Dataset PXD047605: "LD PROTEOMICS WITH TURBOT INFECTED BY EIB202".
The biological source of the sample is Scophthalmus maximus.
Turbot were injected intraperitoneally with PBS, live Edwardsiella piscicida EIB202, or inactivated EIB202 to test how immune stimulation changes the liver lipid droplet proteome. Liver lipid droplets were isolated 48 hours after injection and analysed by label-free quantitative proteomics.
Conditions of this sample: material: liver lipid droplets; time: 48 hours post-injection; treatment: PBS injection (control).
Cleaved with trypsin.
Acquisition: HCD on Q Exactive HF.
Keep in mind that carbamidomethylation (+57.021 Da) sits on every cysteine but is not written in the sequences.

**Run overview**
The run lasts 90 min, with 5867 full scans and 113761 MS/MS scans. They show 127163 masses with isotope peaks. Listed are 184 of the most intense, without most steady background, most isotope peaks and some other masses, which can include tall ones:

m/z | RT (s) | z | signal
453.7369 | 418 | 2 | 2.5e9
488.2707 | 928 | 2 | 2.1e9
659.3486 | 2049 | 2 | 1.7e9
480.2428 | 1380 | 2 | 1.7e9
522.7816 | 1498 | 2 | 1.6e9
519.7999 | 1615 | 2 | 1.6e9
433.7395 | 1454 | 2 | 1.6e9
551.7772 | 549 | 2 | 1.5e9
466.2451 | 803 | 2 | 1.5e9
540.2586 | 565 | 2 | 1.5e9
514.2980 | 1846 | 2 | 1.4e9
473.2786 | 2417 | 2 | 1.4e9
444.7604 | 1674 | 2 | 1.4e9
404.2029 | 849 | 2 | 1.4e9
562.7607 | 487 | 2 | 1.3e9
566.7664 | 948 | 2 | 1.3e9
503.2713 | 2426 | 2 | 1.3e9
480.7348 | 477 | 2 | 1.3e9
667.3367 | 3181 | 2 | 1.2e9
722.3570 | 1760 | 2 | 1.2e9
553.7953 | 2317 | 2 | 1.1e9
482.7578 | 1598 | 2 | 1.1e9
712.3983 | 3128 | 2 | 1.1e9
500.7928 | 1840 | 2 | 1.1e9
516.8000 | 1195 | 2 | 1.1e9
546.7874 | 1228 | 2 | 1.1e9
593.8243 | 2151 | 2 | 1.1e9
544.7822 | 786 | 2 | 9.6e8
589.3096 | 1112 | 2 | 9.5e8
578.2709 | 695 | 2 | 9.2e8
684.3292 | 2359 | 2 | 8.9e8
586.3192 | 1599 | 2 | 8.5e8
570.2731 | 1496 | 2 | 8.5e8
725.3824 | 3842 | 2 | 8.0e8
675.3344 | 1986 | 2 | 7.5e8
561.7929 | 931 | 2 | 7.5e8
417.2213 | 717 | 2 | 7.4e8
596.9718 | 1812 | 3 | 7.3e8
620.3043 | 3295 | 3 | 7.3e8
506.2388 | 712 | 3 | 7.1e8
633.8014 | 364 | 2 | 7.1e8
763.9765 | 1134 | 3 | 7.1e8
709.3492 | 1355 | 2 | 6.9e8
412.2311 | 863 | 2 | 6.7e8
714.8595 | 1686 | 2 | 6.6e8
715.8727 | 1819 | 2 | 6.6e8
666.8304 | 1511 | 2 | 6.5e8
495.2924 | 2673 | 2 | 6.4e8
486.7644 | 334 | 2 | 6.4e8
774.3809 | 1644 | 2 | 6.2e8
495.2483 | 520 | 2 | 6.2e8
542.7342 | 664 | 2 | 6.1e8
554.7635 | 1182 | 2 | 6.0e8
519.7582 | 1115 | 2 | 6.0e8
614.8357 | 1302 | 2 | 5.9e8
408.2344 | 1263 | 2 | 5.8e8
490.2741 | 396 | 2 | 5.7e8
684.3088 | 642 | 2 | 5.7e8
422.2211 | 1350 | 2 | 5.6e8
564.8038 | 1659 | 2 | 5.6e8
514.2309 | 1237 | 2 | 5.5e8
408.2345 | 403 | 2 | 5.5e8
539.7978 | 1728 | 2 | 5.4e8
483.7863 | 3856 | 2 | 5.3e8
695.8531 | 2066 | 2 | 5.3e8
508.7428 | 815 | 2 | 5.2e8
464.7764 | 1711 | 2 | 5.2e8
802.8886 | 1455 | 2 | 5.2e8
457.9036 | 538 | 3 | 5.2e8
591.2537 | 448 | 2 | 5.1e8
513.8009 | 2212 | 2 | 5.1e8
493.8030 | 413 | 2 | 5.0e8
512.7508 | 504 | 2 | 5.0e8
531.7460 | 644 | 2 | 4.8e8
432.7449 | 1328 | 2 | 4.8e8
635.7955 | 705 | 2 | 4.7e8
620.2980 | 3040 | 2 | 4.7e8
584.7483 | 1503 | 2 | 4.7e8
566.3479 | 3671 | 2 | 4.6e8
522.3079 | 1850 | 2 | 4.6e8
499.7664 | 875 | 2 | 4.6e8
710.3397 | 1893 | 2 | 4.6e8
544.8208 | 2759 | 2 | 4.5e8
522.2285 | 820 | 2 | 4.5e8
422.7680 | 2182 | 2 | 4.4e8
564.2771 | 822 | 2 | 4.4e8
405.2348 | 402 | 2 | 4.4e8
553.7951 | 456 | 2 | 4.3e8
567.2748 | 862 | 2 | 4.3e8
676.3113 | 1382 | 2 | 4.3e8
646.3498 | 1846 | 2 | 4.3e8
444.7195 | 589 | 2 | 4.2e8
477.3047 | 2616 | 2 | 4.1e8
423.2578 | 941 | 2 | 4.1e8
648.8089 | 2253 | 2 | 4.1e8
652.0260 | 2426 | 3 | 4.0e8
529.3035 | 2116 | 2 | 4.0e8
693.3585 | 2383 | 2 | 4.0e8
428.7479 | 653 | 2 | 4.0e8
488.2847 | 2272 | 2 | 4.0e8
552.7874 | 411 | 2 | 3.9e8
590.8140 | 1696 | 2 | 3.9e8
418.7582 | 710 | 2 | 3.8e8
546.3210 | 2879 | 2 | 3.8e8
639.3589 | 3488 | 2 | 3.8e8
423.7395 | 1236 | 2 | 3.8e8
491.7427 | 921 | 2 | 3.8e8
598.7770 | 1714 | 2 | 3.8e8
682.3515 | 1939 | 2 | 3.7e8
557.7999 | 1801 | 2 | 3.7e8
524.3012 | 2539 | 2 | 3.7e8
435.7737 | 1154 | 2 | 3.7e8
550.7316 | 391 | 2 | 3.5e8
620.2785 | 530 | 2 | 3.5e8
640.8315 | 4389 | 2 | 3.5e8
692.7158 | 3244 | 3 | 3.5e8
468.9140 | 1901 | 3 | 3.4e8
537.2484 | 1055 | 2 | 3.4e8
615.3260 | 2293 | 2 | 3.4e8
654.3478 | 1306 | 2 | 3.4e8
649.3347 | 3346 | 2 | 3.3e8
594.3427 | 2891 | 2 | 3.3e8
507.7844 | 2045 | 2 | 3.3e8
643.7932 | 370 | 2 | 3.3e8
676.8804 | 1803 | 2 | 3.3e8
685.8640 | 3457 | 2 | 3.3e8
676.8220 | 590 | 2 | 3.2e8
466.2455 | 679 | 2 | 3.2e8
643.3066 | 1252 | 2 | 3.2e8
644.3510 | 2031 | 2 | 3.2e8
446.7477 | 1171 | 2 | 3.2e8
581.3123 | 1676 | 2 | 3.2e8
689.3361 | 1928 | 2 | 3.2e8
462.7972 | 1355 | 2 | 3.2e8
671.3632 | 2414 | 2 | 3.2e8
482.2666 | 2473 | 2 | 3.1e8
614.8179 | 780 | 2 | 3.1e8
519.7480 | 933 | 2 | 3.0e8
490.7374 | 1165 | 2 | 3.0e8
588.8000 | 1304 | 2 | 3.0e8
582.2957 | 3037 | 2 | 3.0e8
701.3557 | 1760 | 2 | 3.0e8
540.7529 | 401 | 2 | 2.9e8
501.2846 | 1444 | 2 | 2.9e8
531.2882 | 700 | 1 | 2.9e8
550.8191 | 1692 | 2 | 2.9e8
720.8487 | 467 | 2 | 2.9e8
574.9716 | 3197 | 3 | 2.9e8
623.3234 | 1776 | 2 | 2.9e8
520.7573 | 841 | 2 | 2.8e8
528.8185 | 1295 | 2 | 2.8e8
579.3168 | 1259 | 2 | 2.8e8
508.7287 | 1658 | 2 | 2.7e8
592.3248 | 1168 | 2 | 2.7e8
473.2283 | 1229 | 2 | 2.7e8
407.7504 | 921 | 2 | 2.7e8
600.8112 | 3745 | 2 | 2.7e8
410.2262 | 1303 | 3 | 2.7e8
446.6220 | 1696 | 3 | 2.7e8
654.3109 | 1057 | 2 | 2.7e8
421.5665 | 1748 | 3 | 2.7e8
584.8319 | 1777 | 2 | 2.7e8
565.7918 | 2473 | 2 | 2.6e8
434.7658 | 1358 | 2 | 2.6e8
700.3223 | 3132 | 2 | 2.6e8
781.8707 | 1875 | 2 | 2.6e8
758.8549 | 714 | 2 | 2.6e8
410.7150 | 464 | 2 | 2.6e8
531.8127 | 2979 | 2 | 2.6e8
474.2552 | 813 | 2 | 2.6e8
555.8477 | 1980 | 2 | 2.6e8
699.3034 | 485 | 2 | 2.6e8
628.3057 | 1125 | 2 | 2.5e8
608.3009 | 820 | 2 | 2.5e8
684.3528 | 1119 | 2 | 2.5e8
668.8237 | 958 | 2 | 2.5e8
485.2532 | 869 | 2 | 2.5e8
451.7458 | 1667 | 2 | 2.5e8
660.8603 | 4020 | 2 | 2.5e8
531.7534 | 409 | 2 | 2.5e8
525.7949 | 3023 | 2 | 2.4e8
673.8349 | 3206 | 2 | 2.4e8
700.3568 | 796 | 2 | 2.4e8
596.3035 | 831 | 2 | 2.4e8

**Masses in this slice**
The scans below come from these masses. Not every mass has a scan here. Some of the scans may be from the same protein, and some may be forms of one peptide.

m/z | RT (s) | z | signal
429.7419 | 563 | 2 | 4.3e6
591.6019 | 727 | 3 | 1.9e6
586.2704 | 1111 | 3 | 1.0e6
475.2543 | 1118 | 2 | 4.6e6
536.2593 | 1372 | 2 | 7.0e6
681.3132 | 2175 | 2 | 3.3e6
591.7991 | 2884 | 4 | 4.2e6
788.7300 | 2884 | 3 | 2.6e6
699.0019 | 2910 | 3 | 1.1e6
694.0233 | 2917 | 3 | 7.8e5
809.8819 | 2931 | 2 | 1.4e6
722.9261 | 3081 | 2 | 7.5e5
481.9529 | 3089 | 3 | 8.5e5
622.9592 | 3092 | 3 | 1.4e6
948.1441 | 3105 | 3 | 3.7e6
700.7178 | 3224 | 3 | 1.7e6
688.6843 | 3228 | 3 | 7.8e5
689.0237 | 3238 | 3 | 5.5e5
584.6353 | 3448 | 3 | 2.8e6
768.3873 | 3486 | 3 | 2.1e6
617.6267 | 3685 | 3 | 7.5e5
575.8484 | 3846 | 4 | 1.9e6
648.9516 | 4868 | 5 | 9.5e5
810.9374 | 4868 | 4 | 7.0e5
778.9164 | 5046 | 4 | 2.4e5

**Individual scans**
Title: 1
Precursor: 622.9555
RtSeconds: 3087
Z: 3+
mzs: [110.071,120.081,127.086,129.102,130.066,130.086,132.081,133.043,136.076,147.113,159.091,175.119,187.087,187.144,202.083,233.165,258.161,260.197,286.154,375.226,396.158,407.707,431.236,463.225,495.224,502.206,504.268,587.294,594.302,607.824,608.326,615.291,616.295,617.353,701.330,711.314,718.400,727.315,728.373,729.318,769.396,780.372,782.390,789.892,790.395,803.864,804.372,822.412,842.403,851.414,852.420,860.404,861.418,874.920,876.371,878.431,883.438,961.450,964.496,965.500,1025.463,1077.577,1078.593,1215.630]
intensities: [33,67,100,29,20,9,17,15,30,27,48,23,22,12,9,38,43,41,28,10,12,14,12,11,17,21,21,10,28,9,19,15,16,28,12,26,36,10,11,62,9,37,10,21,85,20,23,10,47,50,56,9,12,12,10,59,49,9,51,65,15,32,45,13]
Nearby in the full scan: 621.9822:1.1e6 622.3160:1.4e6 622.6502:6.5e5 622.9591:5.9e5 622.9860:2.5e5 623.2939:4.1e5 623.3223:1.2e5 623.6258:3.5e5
Peak labels: 147.113 = y1 +K; 260.197 = y2 +L; 375.226 = y3 +D; 504.268 = y4 +E; 617.353 = y5 +I; 718.400 = y6 +T; 878.431 = y7 +C; 1025.463 = y8 +M(ox); 495.224 = b4; 729.318 = b6 +SF; 842.403 = b7 +L; 129.102 = y1-H2O; 130.086 = y1-NH3; 861.418 = y7-NH3; 711.314 = b6-H2O; 701.330 = a6; 110.071 = Imm-H; 120.081 = Imm-F; 133.043 = Imm-C(cam)
Likeliest peptide: IDHESFLM(ox)CTIEDLK
Probability correct: 90%
Competing matches: none
Probably mixed in: VWSNYHLLAWYQQR [z=3] - 175.119 = y1; 286.154 = b2; 431.236 = y3; 594.302 = y4; 851.414 = y6; 964.496 = y7

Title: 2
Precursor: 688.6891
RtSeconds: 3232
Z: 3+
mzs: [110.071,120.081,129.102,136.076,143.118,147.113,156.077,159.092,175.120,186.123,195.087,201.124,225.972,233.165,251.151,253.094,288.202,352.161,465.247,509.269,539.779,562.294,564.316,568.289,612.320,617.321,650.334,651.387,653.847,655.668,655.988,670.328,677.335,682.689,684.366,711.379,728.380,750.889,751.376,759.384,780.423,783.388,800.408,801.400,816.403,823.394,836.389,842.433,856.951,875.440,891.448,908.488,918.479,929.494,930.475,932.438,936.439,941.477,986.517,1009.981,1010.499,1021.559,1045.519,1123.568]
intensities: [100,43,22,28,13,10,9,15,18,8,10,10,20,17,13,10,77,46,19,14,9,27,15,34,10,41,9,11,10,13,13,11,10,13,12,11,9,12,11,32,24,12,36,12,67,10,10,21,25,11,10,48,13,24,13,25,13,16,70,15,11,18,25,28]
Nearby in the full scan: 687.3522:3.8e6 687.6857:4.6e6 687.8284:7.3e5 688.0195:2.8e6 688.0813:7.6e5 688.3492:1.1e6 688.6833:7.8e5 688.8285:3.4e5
Peak labels: 175.120 = y1 +R; 288.202 = y2 +L; 759.384 = y6; 816.403 = y7 +G; 929.494 = y8 +I; 986.517 = y9 +G; 1123.568 = y10 +H; 562.294 = y10++; 677.335 = y12++ +MV; 750.889 = y13++ +F; 800.408 = y14++ +V; 856.951 = y15++ +L; 617.321 = y16+++ +H; 655.668 = y17+++ +D; 352.161 = b3 +VDH; 465.247 = b4 +L; 564.316 = b5 +V; 711.379 = b6 +F; 842.433 = b7 +M; 941.477 = b8 +V; 539.779 = b9++ +H; 568.289 = b10++ +G; 682.689 = parent-H2O+++; 195.087 = internal HG; 251.151 = internal HL; 253.094 = internal DH; 110.071 = Imm-H; 120.081 = Imm-F
Likeliest peptide: VDHLVFMVHGIGPVCDLR
Probability correct: 99%
Competing matches: none

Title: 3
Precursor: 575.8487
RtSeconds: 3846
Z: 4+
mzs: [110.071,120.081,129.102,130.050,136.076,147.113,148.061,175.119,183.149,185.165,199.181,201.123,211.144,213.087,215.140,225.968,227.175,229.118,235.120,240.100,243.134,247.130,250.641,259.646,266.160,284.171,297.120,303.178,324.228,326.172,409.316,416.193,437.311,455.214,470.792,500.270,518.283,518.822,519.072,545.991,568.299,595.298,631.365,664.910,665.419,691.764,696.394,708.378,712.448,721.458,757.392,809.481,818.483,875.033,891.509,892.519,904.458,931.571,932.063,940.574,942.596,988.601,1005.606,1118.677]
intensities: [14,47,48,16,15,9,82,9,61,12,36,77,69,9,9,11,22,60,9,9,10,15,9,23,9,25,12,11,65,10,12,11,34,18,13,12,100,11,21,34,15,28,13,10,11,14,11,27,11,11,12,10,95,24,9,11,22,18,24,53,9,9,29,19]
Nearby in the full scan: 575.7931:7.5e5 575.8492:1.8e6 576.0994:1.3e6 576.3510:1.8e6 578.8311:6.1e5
Peak labels: 147.113 = y1 +K; 284.171 = y2 +H; 518.283 = y4 +PH; 259.646 = y4++; 631.365 = y5 +I; 940.574 = y8 +PVL; 470.792 = y8++; 712.448 = y12++; 818.483 = y14++ +PD; 545.991 = y14+++; 875.033 = y15++ +I; 931.571 = y16++ +I; 518.822 = y18++++ +PL; 229.118 = b2 +VE; 326.172 = b3 +P; 665.419 = b6 +LII; 129.102 = y1-H2O; 266.160 = y2-H2O; 500.270 = y4-H2O; 809.481 = y14-H2O++; 932.063 = b17-NH3++; 201.123 = a2; 324.228 = internal PLI; 437.311 = internal PLII; 455.214 = internal PDLE; 568.299 = internal PDLEL; 696.394 = internal PDLELK; 110.071 = Imm-H; 519.072 = y18++++ isotope
Likeliest peptide: VEPLIIPDLELKPVLIPHHK
Probability correct: 99%
Competing matches: none

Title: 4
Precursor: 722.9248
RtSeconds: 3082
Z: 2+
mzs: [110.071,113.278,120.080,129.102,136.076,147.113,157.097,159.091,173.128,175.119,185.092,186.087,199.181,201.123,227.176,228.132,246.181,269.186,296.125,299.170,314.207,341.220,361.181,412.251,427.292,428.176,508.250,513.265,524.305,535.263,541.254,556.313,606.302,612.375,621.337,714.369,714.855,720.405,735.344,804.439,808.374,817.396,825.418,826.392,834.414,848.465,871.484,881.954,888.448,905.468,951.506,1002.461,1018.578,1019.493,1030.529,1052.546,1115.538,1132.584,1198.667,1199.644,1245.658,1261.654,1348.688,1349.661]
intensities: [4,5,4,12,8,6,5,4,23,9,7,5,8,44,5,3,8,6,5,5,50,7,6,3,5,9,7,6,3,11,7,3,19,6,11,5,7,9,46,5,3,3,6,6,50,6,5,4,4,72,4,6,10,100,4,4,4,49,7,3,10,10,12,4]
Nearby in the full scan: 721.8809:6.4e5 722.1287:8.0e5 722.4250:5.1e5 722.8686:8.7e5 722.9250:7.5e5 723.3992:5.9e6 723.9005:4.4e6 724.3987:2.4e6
Peak labels: -
Likeliest peptide: no confident match

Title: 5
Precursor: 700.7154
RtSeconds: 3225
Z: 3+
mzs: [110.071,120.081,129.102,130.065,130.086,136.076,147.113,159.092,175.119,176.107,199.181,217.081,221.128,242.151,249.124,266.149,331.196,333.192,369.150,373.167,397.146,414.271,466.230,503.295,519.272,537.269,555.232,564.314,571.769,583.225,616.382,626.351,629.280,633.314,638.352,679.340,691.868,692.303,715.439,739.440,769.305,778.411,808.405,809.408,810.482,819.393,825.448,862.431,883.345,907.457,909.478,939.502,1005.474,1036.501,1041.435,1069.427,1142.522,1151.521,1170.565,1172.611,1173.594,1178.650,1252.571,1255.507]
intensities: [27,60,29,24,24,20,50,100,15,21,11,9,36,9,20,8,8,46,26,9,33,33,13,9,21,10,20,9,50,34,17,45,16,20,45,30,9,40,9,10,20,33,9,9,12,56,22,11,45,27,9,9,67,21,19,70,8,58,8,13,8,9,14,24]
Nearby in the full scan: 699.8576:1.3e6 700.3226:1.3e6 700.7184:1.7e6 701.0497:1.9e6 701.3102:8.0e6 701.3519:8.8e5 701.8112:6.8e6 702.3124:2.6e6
Peak labels: 147.113 = y1 +K; 414.271 = y4 +PAV; 626.351 = y6 +PD; 739.440 = y7 +L; 1178.650 = y12; 638.352 = y13++ +P; 825.448 = b8; 129.102 = y1-H2O; 130.086 = y1-NH3
Likeliest peptide: EVNQVLAAPPAAEALPDPAVK
Probability correct: 90%
Competing matches: none
Probably mixed in: GSDHWWNWWK [z=2] - 333.192 = y2; 397.146 = b4; 519.272 = y3; 583.225 = b5; 633.314 = y4; 769.305 = b6; 819.393 = y5; 883.345 = b7; 1005.474 = y6; 1069.427 = b8; 1255.507 = b9

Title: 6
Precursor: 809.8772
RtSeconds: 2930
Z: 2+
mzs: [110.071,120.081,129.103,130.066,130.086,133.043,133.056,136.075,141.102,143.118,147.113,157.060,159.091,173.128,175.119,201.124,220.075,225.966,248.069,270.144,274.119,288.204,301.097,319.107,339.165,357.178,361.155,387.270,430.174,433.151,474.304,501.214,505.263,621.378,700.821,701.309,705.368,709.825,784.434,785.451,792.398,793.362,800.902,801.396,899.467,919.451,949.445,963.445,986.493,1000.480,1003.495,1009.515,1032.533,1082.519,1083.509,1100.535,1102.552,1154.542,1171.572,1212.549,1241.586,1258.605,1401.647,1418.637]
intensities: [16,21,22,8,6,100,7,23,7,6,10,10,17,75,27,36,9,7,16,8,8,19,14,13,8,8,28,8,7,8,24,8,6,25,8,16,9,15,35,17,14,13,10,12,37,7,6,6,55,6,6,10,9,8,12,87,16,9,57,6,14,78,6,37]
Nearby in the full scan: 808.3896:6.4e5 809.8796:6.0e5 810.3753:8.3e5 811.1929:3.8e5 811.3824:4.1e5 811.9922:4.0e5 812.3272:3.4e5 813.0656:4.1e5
Peak labels: 175.119 = y1 +R; 288.204 = y2 +L; 387.270 = y3 +V; 474.304 = y4 +S; 621.378 = y5 +F; 784.434 = y6 +Y; 899.467 = y7 +D; 986.493 = y8 +S; 1100.535 = y9 +N; 1171.572 = y10 +A; 1258.605 = y11 +S; 1418.637 = y12 +C; 709.825 = y12++; 201.124 = b2 +SL; 361.155 = b3 +C; 1082.519 = y9-H2O; 1083.509 = y9-NH3; 1154.542 = y10-NH3; 1241.586 = y11-NH3; 700.821 = y12-H2O++; 701.309 = y12-NH3++; 430.174 = b4-H2O; 501.214 = b5-H2O; 173.128 = a2; 220.075 = internal CS-CO; 248.069 = internal CS; 301.097 = internal CSA-H2O; 319.107 = internal CSA; 433.151 = internal CSAN; 120.081 = Imm-F; 133.043 = Imm-C(cam); 136.075 = Imm-Y
Likeliest peptide: SLCSANSDYFSVLR
Probability correct: 99%
Competing matches: none

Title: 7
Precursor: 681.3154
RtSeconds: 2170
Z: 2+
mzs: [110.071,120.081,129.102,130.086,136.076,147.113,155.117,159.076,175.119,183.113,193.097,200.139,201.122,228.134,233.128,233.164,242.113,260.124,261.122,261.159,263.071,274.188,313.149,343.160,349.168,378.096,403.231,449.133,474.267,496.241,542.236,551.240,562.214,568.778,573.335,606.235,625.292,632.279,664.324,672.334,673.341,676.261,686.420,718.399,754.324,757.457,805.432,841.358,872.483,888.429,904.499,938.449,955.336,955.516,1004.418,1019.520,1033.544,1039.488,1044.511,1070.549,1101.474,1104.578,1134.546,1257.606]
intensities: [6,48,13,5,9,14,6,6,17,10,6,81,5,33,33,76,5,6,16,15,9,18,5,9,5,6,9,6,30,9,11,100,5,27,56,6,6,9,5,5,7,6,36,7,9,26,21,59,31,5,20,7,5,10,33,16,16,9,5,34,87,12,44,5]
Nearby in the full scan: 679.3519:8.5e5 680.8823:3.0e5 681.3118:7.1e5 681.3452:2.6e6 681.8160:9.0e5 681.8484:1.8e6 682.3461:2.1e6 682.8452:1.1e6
Peak labels: 147.113 = y1 +K; 349.168 = y3 +SD; 496.241 = y4 +F; 625.292 = y5 +E; 313.149 = y5++; 754.324 = y6 +E; 841.358 = y7 +S; 1004.418 = y8 +Y; 1101.474 = y9 +P; 551.240 = y9++; 261.159 = b2 +FI; 129.102 = y1-H2O; 130.086 = y1-NH3; 542.236 = y9-H2O++; 233.164 = a2; 120.081 = Imm-F; 136.076 = Imm-Y
Likeliest peptide: FIPYSEEFSDK
Probability correct: 99%
Competing matches: none
Probably mixed in: NLDM(ox)DAIVAEVR [z=2] - 175.119 = y1; 228.134 = b2; 274.188 = y2; 343.160 = b3; 403.231 = y3; 474.267 = y4; 573.335 = y5; 676.261 = b6; 686.420 = y6; 757.457 = y7; 872.483 = y8; 1019.520 = y9; 1134.546 = y10

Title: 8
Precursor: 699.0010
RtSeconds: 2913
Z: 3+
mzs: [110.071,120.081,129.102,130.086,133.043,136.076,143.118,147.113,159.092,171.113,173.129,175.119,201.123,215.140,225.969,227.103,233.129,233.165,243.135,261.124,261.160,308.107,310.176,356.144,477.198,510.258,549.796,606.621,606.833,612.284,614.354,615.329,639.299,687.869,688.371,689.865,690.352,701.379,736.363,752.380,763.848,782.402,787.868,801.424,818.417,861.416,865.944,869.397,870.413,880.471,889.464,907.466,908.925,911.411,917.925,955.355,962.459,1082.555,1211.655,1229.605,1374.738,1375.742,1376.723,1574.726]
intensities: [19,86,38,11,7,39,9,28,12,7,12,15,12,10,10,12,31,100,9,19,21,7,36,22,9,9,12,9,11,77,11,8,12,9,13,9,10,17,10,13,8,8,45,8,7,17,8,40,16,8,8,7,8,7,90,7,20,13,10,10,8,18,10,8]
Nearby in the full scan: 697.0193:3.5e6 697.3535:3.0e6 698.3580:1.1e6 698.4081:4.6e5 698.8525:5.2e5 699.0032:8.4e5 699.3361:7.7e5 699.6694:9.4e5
Compared with scan 7, this peptide measures about 733.36 Da heavier. Recurring here: that scan's b2 and y1. Moved by the same mass, divided by the ion's charge: scan 7's y3 to 1082.555 (y9 here), y4 to 1229.605 (y10 here), y7 to 1574.726 (y13 here), y9++ to 917.925 (y15++ here).
Peak labels: 147.113 = y1 +K; 310.176 = y2 +Y; 510.258 = y4 +AE; 639.299 = y5 +E; 752.380 = y6 +L; 880.471 = y7 +K; 1082.555 = y9 +SD; 1229.605 = y10 +F; 1574.726 = y13 +SEE; 787.868 = y13++; 869.397 = y14++ +Y; 917.925 = y15++ +P; 612.284 = y15+++; 261.160 = b2 +FI; 129.102 = y1-H2O; 130.086 = y1-NH3; 908.925 = y15-H2O++; 233.165 = a2; 215.140 = internal LE-CO; 233.129 = internal PY-CO; 243.135 = internal LE; 261.124 = internal PY; 477.198 = internal PYSE; 120.081 = Imm-F; 136.076 = Imm-Y
Likeliest peptide: FIPYSEEFSDKLEAEYK
Probability correct: 99%
Competing matches: none

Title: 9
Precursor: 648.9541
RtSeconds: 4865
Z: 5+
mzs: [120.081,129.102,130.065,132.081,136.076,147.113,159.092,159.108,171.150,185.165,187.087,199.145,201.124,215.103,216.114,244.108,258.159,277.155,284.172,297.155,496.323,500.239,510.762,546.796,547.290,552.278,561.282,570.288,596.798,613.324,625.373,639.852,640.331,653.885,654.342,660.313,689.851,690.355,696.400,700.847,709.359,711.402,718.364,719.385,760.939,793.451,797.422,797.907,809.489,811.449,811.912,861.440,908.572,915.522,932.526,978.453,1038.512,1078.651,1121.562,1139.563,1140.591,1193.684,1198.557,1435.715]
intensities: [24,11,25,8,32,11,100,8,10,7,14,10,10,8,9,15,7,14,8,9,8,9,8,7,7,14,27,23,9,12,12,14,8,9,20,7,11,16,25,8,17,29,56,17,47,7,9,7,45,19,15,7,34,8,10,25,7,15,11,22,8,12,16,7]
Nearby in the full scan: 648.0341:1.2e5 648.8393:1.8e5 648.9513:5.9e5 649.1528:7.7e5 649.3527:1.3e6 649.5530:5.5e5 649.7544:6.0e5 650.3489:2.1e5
Peak labels: 147.113 = y1 +K; 284.172 = y2 +H; 496.323 = y4 +VL; 625.373 = y5 +E; 696.400 = y6 +A; 809.489 = y7 +L; 908.572 = y8 +V; 1078.651 = y10 +GL; 1193.684 = y11 +D; 653.885 = y12++ +L; 711.402 = y13++ +D; 760.939 = y14++ +V; 1038.512 = b9; 1139.563 = b10 +T; 570.288 = b10++; 654.342 = b12++ +PA; 689.851 = b13++ +A; 1435.715 = b14 +G; 718.364 = b14++; 129.102 = y1-H2O; 510.762 = b9-H2O++; 1121.562 = b10-H2O; 561.282 = b10-H2O++; 709.359 = b14-H2O++; 171.150 = internal VV-CO; 199.145 = internal VV; 215.103 = internal VD; 216.114 = internal GW-CO; 244.108 = internal GW; 297.155 = internal PAAG; 159.092 = Imm-W; 690.355 = b13++ isotope
Likeliest peptide: KAEHQTELTTPAAGWVVDLDGLVLAEVLHK
Probability correct: 99%
Competing matches: none

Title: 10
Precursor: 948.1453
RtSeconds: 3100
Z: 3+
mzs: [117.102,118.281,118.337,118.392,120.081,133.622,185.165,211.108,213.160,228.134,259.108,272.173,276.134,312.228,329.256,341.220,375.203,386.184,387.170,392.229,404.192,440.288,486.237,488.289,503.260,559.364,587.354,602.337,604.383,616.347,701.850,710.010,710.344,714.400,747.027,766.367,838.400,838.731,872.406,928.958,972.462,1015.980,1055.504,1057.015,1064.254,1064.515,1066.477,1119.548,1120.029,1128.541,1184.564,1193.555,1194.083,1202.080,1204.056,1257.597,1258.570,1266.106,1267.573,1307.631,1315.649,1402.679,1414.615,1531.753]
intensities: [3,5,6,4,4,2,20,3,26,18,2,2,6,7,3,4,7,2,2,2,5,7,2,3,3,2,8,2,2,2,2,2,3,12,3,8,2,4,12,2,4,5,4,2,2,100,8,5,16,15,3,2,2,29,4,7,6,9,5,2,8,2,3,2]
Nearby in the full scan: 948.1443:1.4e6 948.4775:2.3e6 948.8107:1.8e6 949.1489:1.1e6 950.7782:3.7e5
Peak labels: 272.173 = y2 +PR; 714.400 = y6; 1402.679 = y12; 701.850 = y12++; 1531.753 = y13 +E; 766.367 = y13++; 872.406 = y15++ +PD; 928.958 = y16++ +I; 972.462 = y17++ +S; 1015.980 = y18++ +S; 1064.515 = y19++ +P; 1128.541 = y20++ +Q; 1202.080 = y21++ +F; 1266.106 = y22++ +Q; 1315.649 = y23++ +V; 213.160 = b2 +VI; 312.228 = b3 +V; 440.288 = b4 +Q; 587.354 = b5 +F; 1055.504 = y19-H2O++; 1119.548 = y20-H2O++; 1120.029 = y20-NH3++; 1193.555 = y21-NH3++; 1257.597 = y22-NH3++; 185.165 = a2; 559.364 = a5; 228.134 = internal VQ; 276.134 = internal QF; 341.220 = internal IVQ; 375.203 = internal VQF; 404.192 = internal QFQ; 488.289 = internal IVQF; 503.260 = internal VQFQ; 120.081 = Imm-F
Likeliest peptide: VIVQFQPSSIPDEWGTTQDGQTRPR
Probability correct: 99%
Competing matches: none

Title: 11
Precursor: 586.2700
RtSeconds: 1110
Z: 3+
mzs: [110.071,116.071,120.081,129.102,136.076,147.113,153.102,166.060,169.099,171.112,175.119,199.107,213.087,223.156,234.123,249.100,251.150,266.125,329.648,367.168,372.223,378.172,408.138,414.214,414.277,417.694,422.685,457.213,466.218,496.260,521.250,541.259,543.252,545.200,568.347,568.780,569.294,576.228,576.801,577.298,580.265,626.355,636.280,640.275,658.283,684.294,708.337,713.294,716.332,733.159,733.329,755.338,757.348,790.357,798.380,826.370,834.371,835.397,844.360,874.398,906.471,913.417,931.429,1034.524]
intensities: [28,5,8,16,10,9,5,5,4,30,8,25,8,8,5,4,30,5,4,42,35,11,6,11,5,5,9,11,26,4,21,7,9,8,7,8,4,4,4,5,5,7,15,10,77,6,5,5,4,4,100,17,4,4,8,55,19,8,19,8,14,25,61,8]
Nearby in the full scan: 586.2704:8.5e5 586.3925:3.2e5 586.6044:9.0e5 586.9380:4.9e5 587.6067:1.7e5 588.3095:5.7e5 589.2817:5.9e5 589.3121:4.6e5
Peak labels: 175.119 = y1 +R; 521.250 = y4 +QMS; 636.280 = y5 +D; 733.329 = y6 +P; 367.168 = y6++; 834.371 = y7 +T; 417.694 = y7++; 931.429 = y8 +P; 466.218 = y8++; 251.150 = b2 +LH; 414.214 = b3 +Y; 543.252 = b4 +E; 658.283 = b5 +D; 329.648 = b5++; 755.338 = b6 +P; 378.172 = b6++; 826.370 = b7 +A; 913.417 = y8-H2O; 457.213 = y8-H2O++; 541.259 = y10-H2O++; 640.275 = b5-H2O; 223.156 = a2; 798.380 = a7; 580.265 = parent-H2O+++; 169.099 = internal PA; 171.112 = internal PT-CO; 199.107 = internal PT; 213.087 = internal DP; 408.138 = internal YED; 545.200 = internal HYED; 110.071 = Imm-H; 136.076 = Imm-Y
Likeliest peptide: LHYEDPAPTPDQMSR
Probability correct: 99%
Competing matches: none

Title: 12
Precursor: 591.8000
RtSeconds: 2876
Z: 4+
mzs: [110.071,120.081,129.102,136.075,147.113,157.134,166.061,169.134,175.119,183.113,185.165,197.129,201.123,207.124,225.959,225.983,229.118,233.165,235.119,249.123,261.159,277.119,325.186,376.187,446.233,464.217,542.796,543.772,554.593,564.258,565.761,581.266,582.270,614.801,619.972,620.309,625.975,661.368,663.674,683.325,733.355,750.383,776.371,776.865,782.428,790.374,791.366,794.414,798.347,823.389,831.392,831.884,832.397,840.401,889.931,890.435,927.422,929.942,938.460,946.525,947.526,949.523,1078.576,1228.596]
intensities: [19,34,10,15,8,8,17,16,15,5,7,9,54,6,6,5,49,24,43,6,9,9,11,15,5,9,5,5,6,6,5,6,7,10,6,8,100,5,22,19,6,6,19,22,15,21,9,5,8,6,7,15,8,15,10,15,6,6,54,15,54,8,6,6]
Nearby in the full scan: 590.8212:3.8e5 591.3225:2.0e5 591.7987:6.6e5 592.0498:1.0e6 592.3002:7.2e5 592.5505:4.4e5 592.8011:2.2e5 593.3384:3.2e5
Peak labels: 175.119 = y1 +R; 446.233 = y4 +GVD; 733.355 = y7 +DAT; 790.374 = y8 +G; 927.422 = y9 +H; 464.217 = y9++; 1228.596 = y12 +TSL; 614.801 = y12++; 683.325 = y13++ +H; 776.371 = y14++ +W; 840.401 = y15++ +Q; 889.931 = y16++ +V; 938.460 = y17++ +P; 625.975 = y17+++; 663.674 = y18+++ +L; 229.118 = b2 +VE; 376.187 = b3 +F; 831.392 = y15-H2O++; 831.884 = y15-NH3++; 929.942 = y17-NH3++; 201.123 = a2; 169.134 = internal PV-CO; 197.129 = internal PV; 233.165 = internal FL-CO; 249.123 = internal EF-CO; 261.159 = internal FL; 277.119 = internal EF; 325.186 = internal PVQ; 110.071 = Imm-H; 120.081 = Imm-F; 890.435 = y16++ isotope
Likeliest peptide: VEFLPVQWHTSLHGDATGVDR
Probability correct: 99%
Competing matches: none

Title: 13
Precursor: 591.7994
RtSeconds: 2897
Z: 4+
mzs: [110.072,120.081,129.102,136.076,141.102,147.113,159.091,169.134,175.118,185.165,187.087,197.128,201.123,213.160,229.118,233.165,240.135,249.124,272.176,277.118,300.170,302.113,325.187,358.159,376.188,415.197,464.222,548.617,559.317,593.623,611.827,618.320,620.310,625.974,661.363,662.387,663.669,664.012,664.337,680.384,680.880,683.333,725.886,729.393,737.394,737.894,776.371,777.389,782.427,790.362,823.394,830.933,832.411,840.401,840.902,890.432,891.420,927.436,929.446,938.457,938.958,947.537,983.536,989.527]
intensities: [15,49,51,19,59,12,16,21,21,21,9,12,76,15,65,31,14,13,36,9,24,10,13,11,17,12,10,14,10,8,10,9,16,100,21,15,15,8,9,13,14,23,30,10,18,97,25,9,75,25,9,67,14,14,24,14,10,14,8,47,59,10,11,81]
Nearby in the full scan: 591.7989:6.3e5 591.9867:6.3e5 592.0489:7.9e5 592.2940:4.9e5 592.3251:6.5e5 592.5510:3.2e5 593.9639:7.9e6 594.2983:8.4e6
Same precursor as scan 12 and at about the same time. Shared peaks include scan 12's y9, y9++, y13++, y14++, y15++, y17++, y17+++ and y18+++.
Peak labels: 175.118 = y1 +R; 618.320 = y6; 790.362 = y8 +GD; 927.436 = y9 +H; 464.222 = y9++; 683.333 = y13++; 776.371 = y14++ +W; 840.401 = y15++ +Q; 593.623 = y16+++ +V; 938.457 = y17++ +P; 625.974 = y17+++; 663.669 = y18+++ +L; 229.118 = b2 +VE; 376.188 = b3 +F; 929.446 = y17-H2O++; 201.123 = a2; 325.187 = internal PVQ; 110.072 = Imm-H; 120.081 = Imm-F; 159.091 = Imm-W; 840.902 = y15++ isotope; 938.958 = y17++ isotope
Likeliest peptide: VEFLPVQWHTSLHGDATGVDR
Probability correct: 99%
Competing matches: none

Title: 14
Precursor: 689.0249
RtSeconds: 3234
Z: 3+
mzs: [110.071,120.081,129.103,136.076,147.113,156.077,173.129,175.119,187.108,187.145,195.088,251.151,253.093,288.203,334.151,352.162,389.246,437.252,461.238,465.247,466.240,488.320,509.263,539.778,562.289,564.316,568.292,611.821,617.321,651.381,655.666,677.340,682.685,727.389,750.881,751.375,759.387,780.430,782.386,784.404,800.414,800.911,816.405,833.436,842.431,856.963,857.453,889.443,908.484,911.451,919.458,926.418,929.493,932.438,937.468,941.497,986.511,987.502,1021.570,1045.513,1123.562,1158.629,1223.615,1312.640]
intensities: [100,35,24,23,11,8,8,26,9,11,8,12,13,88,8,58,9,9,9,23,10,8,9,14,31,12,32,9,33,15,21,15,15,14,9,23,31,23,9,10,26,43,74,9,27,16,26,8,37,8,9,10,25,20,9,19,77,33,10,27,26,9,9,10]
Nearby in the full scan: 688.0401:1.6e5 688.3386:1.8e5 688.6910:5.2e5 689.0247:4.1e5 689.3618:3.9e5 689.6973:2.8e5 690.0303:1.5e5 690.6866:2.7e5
Peak labels: 175.119 = y1 +R; 288.203 = y2 +L; 759.387 = y6; 816.405 = y7 +G; 929.493 = y8 +I; 986.511 = y9 +G; 1123.562 = y10 +H; 562.289 = y10++; 611.821 = y11++ +V; 677.340 = y12++ +M; 750.881 = y13++ +F; 800.414 = y14++ +V; 856.963 = y15++ +L; 617.321 = y16+++ +H; 655.666 = y17+++ +D; 352.162 = b3 +VDH; 465.247 = b4 +L; 564.316 = b5 +V; 842.431 = b7 +FM; 941.497 = b8 +V; 539.778 = b9++ +H; 568.292 = b10++ +G; 334.151 = b3-H2O; 187.108 = a2; 437.252 = a4; 682.685 = parent-H2O+++; 195.088 = internal HG; 251.151 = internal HL; 253.093 = internal DH; 110.071 = Imm-H; 120.081 = Imm-F; 800.911 = y14++ isotope
Likeliest peptide: VDHLVFMVHGIGPVCDLR isolated at M+1
Probability correct: 99%
Competing matches: none

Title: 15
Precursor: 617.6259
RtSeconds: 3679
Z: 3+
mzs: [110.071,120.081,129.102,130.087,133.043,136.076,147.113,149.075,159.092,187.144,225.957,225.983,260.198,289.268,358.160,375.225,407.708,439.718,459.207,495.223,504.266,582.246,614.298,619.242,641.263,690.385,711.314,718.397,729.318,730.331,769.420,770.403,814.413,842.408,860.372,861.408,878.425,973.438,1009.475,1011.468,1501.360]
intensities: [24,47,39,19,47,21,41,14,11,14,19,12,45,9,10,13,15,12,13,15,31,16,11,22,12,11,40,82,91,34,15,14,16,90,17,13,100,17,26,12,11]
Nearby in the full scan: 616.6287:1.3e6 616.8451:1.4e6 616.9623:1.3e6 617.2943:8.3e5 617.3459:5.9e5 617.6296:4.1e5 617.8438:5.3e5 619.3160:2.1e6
Against scan 1, this peptide measures about 15.99 Da lighter. The peaks in common include scan 1's b6, b7, y1, y2, y3, y4, y6 and y7. Shifted by that mass: scan 1's y8 to 1009.475.
Peak labels: 147.113 = y1 +K; 260.198 = y2 +L; 375.225 = y3 +D; 504.266 = y4 +E; 718.397 = y6 +TI; 878.425 = y7 +C; 439.718 = y7++; 1009.475 = y8 +M; 495.223 = b4; 582.246 = b5 +S; 729.318 = b6 +F; 842.408 = b7 +L; 973.438 = b8 +M; 129.102 = y1-H2O; 130.087 = y1-NH3; 861.408 = y7-NH3; 711.314 = b6-H2O; 814.413 = a7; 358.160 = internal IED; 459.207 = internal TIED; 110.071 = Imm-H; 120.081 = Imm-F; 133.043 = Imm-C(cam)
Likeliest peptide: IDHESFLMCTIEDLK
Probability correct: 99%
Competing matches: none

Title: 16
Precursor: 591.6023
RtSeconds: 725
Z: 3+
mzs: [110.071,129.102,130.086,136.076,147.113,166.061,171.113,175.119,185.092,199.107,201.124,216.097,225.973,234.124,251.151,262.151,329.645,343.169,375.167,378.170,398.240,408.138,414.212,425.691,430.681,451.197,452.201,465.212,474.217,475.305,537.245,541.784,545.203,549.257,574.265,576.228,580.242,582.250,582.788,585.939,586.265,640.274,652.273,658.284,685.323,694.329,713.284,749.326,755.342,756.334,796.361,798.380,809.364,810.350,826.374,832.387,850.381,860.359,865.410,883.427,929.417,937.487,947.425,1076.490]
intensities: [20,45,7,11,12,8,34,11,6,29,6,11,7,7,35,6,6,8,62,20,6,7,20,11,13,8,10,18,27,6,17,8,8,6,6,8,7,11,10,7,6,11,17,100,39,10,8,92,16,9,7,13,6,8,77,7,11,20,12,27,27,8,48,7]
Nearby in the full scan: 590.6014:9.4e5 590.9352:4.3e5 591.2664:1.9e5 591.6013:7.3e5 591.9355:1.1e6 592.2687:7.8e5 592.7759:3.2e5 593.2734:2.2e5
Compared with scan 11, the neutral mass is about 16.00 Da heavier. Shared peaks include scan 11's b2, b3, b5, b5++, b6, b6++, b7 and y1. Moved by the same mass, divided by the ion's charge: scan 11's y4 to 537.245, y5 to 652.273, y6 to 749.326, y6++ to 375.167, y7 to 850.381.
Peak labels: 175.119 = y1 +R; 262.151 = y2 +S; 537.245 = y4 +QM(ox); 652.273 = y5 +D; 749.326 = y6 +P; 375.167 = y6++; 850.381 = y7 +T; 425.691 = y7++; 947.425 = y8 +P; 474.217 = y8++; 251.151 = b2 +LH; 414.212 = b3 +Y; 658.284 = b5 +ED; 329.645 = b5++; 755.342 = b6 +P; 378.170 = b6++; 826.374 = b7 +A; 756.334 = b13++; 685.323 = y6-CH4SO; 343.169 = y6-CH4SO++; 883.427 = y8-CH4SO; 929.417 = y8-H2O; 465.212 = y8-H2O++; 549.257 = y10-H2O++; 640.274 = b5-H2O; 798.380 = a7; 171.113 = internal PT-CO; 199.107 = internal PT; 408.138 = internal YED; 545.203 = internal HYED; 110.071 = Imm-H; 136.076 = Imm-Y
Likeliest peptide: LHYEDPAPTPDQM(ox)SR
Probability correct: 99%
Competing matches: none

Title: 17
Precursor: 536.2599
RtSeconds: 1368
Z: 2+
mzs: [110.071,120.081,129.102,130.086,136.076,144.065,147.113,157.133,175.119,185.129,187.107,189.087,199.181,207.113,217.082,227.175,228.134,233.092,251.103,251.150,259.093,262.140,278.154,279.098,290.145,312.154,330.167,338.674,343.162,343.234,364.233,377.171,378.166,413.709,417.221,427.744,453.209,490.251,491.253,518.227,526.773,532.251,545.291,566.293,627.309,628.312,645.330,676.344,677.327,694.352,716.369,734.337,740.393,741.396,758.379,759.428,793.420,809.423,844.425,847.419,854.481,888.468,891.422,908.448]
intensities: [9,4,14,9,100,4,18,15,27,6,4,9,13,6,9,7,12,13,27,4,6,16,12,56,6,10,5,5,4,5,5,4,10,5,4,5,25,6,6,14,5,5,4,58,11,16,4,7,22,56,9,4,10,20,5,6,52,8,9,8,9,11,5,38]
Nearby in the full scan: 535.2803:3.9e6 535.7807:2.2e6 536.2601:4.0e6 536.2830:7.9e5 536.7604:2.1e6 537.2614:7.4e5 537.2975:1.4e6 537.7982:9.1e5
Peak labels: 175.119 = y1 +R; 290.145 = y2 +D; 453.209 = y3 +Y; 566.293 = y4 +L; 694.352 = y5 +Q; 793.420 = y6 +V; 908.448 = y7 +D; 279.098 = b2 +YD; 378.166 = b3 +V; 676.344 = y5-H2O; 677.327 = y5-NH3; 338.674 = y5-H2O++; 891.422 = y7-NH3; 251.103 = a2; 228.134 = internal VQ; 343.162 = internal DVQ; 136.076 = Imm-Y
Likeliest peptide: YDVQLYDR
Probability correct: 99%
Competing matches: none
Probably mixed in: DTILHIDDK [z=2] - 147.113 = y1; 217.082 = b2; 262.140 = y2; 330.167 = b3; 490.251 = y4; 627.309 = y5; 740.393 = y6

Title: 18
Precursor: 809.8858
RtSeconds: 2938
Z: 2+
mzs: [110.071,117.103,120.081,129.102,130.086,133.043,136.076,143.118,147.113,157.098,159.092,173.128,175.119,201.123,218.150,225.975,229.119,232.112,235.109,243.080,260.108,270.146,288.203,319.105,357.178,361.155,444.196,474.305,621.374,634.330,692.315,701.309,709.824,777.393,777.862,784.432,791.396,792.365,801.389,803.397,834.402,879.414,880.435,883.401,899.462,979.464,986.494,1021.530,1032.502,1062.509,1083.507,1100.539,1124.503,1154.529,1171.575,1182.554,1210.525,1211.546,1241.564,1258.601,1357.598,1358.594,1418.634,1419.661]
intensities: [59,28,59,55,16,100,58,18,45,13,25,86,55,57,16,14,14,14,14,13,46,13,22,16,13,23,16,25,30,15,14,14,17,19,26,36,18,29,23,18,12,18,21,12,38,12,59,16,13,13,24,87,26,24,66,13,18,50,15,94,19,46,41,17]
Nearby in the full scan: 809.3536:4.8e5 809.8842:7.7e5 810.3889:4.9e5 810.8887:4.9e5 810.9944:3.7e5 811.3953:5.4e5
The same precursor as scan 6 and at about the same time. Shared peaks include scan 6's y6, y7, y8, y9, y10, y11, y12 and y12++.
Peak labels: 175.119 = y1 +R; 288.203 = y2 +L; 474.305 = y4 +SV; 621.374 = y5 +F; 784.432 = y6 +Y; 899.462 = y7 +D; 986.494 = y8 +S; 1100.539 = y9 +N; 1171.575 = y10 +A; 1258.601 = y11 +S; 1418.634 = y12 +C; 709.824 = y12++; 201.123 = b2 +SL; 361.155 = b3 +C; 1083.507 = y9-NH3; 701.309 = y12-NH3++; 173.128 = a2; 235.109 = internal FS; 319.105 = internal CSA; 120.081 = Imm-F; 133.043 = Imm-C(cam); 136.076 = Imm-Y
Likeliest peptide: SLCSANSDYFSVLR
Probability correct: 90%
Competing matches: none

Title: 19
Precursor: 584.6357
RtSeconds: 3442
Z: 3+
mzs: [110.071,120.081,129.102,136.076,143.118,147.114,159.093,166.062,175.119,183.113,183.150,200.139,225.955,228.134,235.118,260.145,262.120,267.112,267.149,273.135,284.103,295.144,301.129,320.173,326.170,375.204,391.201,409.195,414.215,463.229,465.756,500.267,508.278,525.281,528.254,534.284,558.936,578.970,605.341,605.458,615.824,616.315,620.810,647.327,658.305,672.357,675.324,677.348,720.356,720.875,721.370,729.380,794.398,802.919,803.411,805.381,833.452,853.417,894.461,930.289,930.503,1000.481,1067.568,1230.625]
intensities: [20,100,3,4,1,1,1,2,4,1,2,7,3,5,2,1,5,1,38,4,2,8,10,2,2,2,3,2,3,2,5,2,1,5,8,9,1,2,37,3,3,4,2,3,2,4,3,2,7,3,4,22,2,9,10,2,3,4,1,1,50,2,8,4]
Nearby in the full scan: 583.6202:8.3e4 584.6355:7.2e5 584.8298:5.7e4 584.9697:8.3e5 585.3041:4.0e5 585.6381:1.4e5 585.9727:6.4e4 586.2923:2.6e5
Peak labels: 175.119 = y1 +R; 605.341 = y5; 833.452 = y7 +LD; 930.503 = y8 +P; 465.756 = y8++; 1067.568 = y9 +H; 534.284 = y9++; 1230.625 = y10 +Y; 615.824 = y10++; 672.357 = y11++ +I; 729.380 = y12++ +N; 802.919 = y13++ +F; 295.144 = b2 +FF; 320.173 = y2-H2O; 525.281 = y9-H2O++; 720.875 = y12-NH3++; 794.398 = y13-NH3++; 267.149 = a2; 200.139 = internal NI-CO; 228.134 = internal NI; 235.118 = internal HP; 262.120 = internal FN; 273.135 = internal YH-CO; 301.129 = internal YH; 326.170 = internal PLD; 375.204 = internal FNI; 414.215 = internal IYH; 463.229 = internal HPLD; 528.254 = internal NIYH; 110.071 = Imm-H; 120.081 = Imm-F; 136.076 = Imm-Y
Likeliest peptide: FFNIYHPLDPVAYR
Probability correct: 99%
Competing matches: none

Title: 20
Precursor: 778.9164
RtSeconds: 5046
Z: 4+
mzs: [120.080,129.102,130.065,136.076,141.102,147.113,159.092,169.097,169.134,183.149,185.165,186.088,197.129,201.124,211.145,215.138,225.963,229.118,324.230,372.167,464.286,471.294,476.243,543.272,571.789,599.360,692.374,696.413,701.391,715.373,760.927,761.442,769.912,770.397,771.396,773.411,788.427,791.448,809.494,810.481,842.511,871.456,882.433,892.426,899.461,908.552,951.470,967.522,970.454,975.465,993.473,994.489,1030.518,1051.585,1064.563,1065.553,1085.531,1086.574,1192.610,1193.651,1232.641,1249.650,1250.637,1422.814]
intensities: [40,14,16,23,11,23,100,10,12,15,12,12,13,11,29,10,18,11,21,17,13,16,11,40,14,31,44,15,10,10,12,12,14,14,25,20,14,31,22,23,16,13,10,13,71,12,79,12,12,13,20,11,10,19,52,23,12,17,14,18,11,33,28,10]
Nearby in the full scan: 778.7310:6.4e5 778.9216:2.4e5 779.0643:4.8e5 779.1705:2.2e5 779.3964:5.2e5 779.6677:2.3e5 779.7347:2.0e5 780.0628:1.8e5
Relative to scan 9, this peptide measures about 128.10 Da lighter. Shared peaks include scan 9's y1, y6, y7, y8 and y14++.
Peak labels: 147.113 = y1 +K; 696.413 = y6; 809.494 = y7 +L; 908.552 = y8 +V; 760.927 = y14++; 810.481 = y15++ +V; 967.522 = y18++ +AGW; 1051.585 = y20++ +PA; 701.391 = y20+++; 129.102 = y1-H2O; 892.426 = b8-H2O; 993.473 = b9-H2O; 951.470 = b18-H2O++; 159.092 = Imm-W
Likeliest peptide: AEHQTELTTPAAGWVVDLDGLVLAEVLHK
Probability correct: 80%
Competing matches: none

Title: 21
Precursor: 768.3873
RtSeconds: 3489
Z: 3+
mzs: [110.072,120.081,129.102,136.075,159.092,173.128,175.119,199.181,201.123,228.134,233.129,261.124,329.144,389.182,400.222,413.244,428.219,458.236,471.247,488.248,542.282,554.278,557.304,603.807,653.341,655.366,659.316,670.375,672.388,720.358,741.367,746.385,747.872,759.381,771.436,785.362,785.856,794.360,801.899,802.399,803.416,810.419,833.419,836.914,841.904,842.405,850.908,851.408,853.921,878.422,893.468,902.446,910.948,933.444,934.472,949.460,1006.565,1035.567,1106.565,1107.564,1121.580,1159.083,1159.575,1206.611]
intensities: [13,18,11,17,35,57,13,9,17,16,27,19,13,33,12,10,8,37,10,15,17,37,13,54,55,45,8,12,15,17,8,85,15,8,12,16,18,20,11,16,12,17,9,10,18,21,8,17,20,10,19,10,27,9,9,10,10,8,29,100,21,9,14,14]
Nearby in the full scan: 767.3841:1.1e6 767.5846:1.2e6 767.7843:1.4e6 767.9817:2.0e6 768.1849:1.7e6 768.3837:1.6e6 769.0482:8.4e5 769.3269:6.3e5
Peak labels: 175.119 = y1 +R; 458.236 = y4 +PAD; 557.304 = y5 +V; 771.436 = y7 +TL; 850.908 = y15-H2O++; 851.408 = y15-NH3++; 199.181 = a2
Likeliest peptide: ILDSVGCCIVGQTETLVPADR
Probability correct: 75%
Competing matches: none

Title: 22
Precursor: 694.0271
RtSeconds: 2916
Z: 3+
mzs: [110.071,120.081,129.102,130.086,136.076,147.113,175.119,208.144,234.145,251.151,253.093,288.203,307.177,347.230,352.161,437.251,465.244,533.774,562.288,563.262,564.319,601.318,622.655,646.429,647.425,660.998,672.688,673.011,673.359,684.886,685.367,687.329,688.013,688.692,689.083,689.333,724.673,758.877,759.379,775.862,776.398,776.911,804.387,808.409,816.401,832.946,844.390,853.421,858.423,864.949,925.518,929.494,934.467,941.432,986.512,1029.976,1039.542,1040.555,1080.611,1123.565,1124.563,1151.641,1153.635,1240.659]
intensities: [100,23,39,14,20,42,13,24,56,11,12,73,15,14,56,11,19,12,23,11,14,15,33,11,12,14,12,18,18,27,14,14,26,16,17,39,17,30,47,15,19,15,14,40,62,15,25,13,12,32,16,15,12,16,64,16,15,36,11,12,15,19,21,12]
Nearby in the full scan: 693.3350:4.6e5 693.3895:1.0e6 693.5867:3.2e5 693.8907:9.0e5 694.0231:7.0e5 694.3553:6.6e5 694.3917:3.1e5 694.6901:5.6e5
Compared with scan 2, this peptide measures about 16.01 Da heavier. The peaks in common include that scan's y1, y2, y6, y7, y8, y9, y10 and y10++. Moved by the same mass, divided by the ion's charge: that scan's y14++ to 808.409, y15++ to 864.949, y16+++ to 622.655, y17+++ to 660.998.
Peak labels: 175.119 = y1 +R; 288.203 = y2 +L; 563.262 = y4 +CD; 759.379 = y6 +PV; 816.401 = y7 +G; 929.494 = y8 +I; 986.512 = y9 +G; 1123.565 = y10 +H; 562.288 = y10++; 758.877 = y13++ +FM(ox)V; 808.409 = y14++ +V; 864.949 = y15++ +L; 622.655 = y16+++ +H; 660.998 = y17+++ +D; 352.161 = b3 +VDH; 465.244 = b4 +L; 564.319 = b5 +V; 858.423 = b7 +FM(ox); 832.946 = y15-CH4SO++; 437.251 = a4; 672.688 = parent-CH4SO+++; 688.013 = parent-H2O+++; 251.151 = internal HL; 253.093 = internal DH; 110.071 = Imm-H; 120.081 = Imm-F; 1124.563 = y10 isotope
Likeliest peptide: VDHLVFM(ox)VHGIGPVCDLR
Probability correct: 90%
Competing matches: none

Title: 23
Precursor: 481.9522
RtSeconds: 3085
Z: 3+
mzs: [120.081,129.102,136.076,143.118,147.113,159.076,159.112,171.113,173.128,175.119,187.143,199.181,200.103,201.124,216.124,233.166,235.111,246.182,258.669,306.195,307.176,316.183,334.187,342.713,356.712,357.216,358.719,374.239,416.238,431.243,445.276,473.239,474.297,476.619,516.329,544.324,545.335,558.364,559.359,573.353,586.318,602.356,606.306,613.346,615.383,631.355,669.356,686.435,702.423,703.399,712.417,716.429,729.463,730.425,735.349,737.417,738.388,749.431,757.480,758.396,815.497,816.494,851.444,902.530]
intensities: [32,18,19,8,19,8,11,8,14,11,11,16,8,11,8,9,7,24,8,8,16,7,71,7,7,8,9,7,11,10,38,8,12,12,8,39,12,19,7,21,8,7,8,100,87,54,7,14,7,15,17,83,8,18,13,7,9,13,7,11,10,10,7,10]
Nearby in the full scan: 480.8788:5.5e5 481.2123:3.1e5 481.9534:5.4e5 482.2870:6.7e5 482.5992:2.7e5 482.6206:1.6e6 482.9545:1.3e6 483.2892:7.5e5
Peak labels: 147.113 = y1 +K; 246.182 = y2 +V; 474.297 = y4 +LD; 573.353 = y5 +V; 686.435 = y6 +L; 757.480 = y7 +A; 473.239 = b5; 586.318 = b6 +L; 758.396 = b8 +TA; 129.102 = y1-H2O; 120.081 = b3-H2O++; 669.356 = b7-H2O
Likeliest peptide: KGAESLTALVLDVK
Probability correct: 90%
Competing matches: none

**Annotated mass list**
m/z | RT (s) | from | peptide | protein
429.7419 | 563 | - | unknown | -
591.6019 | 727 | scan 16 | LHYEDPAPTPDQM(ox)SR | Thymidine phosphorylase (A0A8D3AB12)
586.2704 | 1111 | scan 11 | LHYEDPAPTPDQMSR | Thymidine phosphorylase (A0A8D3AB12)
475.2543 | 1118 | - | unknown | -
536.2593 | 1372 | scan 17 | YDVQLYDR | SEC23IP
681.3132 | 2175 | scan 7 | FIPYSEEFSDK | SEC23IP
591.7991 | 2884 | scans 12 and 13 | VEFLPVQWHTSLHGDATGVDR | SEC23IP
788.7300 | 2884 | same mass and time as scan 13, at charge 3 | VEFLPVQWHTSLHGDATGVDR | SEC23IP
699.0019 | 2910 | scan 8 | FIPYSEEFSDKLEAEYK | SEC23IP
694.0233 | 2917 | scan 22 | VDHLVFM(ox)VHGIGPVCDLR | SEC23IP
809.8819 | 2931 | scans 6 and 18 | SLCSANSDYFSVLR | Thymidine phosphorylase (A0A8D3AB12)
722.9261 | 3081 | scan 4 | unknown | -
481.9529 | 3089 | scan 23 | KGAESLTALVLDVK | Thymidine phosphorylase (A0A8D3AB12)
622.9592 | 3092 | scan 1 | IDHESFLM(ox)CTIEDLK | SEC23IP
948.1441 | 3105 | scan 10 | VIVQFQPSSIPDEWGTTQDGQTRPR | SEC23IP
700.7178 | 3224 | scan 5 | EVNQVLAAPPAAEALPDPAVK | SEC23IP
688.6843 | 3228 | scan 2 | VDHLVFMVHGIGPVCDLR | SEC23IP
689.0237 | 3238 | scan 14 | VDHLVFMVHGIGPVCDLR isolated at M+1 | SEC23IP
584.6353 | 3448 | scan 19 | FFNIYHPLDPVAYR | SEC23IP
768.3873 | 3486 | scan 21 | ILDSVGCCIVGQTETLVPADR (uncertain) | Thymidine phosphorylase (A0A8D3AB12), if the peptide is right
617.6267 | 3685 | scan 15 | IDHESFLMCTIEDLK | SEC23IP
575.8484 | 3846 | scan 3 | VEPLIIPDLELKPVLIPHHK | SEC23IP
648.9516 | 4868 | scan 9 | KAEHQTELTTPAAGWVVDLDGLVLAEVLHK | Thymidine phosphorylase (A0A8D3AB12)
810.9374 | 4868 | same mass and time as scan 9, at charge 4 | KAEHQTELTTPAAGWVVDLDGLVLAEVLHK | Thymidine phosphorylase (A0A8D3AB12)
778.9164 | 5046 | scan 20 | AEHQTELTTPAAGWVVDLDGLVLAEVLHK (uncertain) | Thymidine phosphorylase (A0A8D3AB12), if the peptide is right

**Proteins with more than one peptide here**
- Scans 1, 2, 3, 5, 7, 8, 10, 12, 13, 14, 15, 17, 19 and 22: 10 peptides of SEC23 interacting protein (SEC23IP, A0A8D3BXS6). These scans cover residues 325-332, 361-377, 404-428, 449-466, 501-521, 664-678, 708-728 and 798-831 of its 980 residues.
- Scans 6, 9, 11, 16, 18 and 23: 4 peptides of Thymidine phosphorylase (LOC118287390, A0A8D3AB12). These scans cover residues 219-232, 356-399 and 436-450 of its 479 residues. Scans 20 and 21 may belong here too.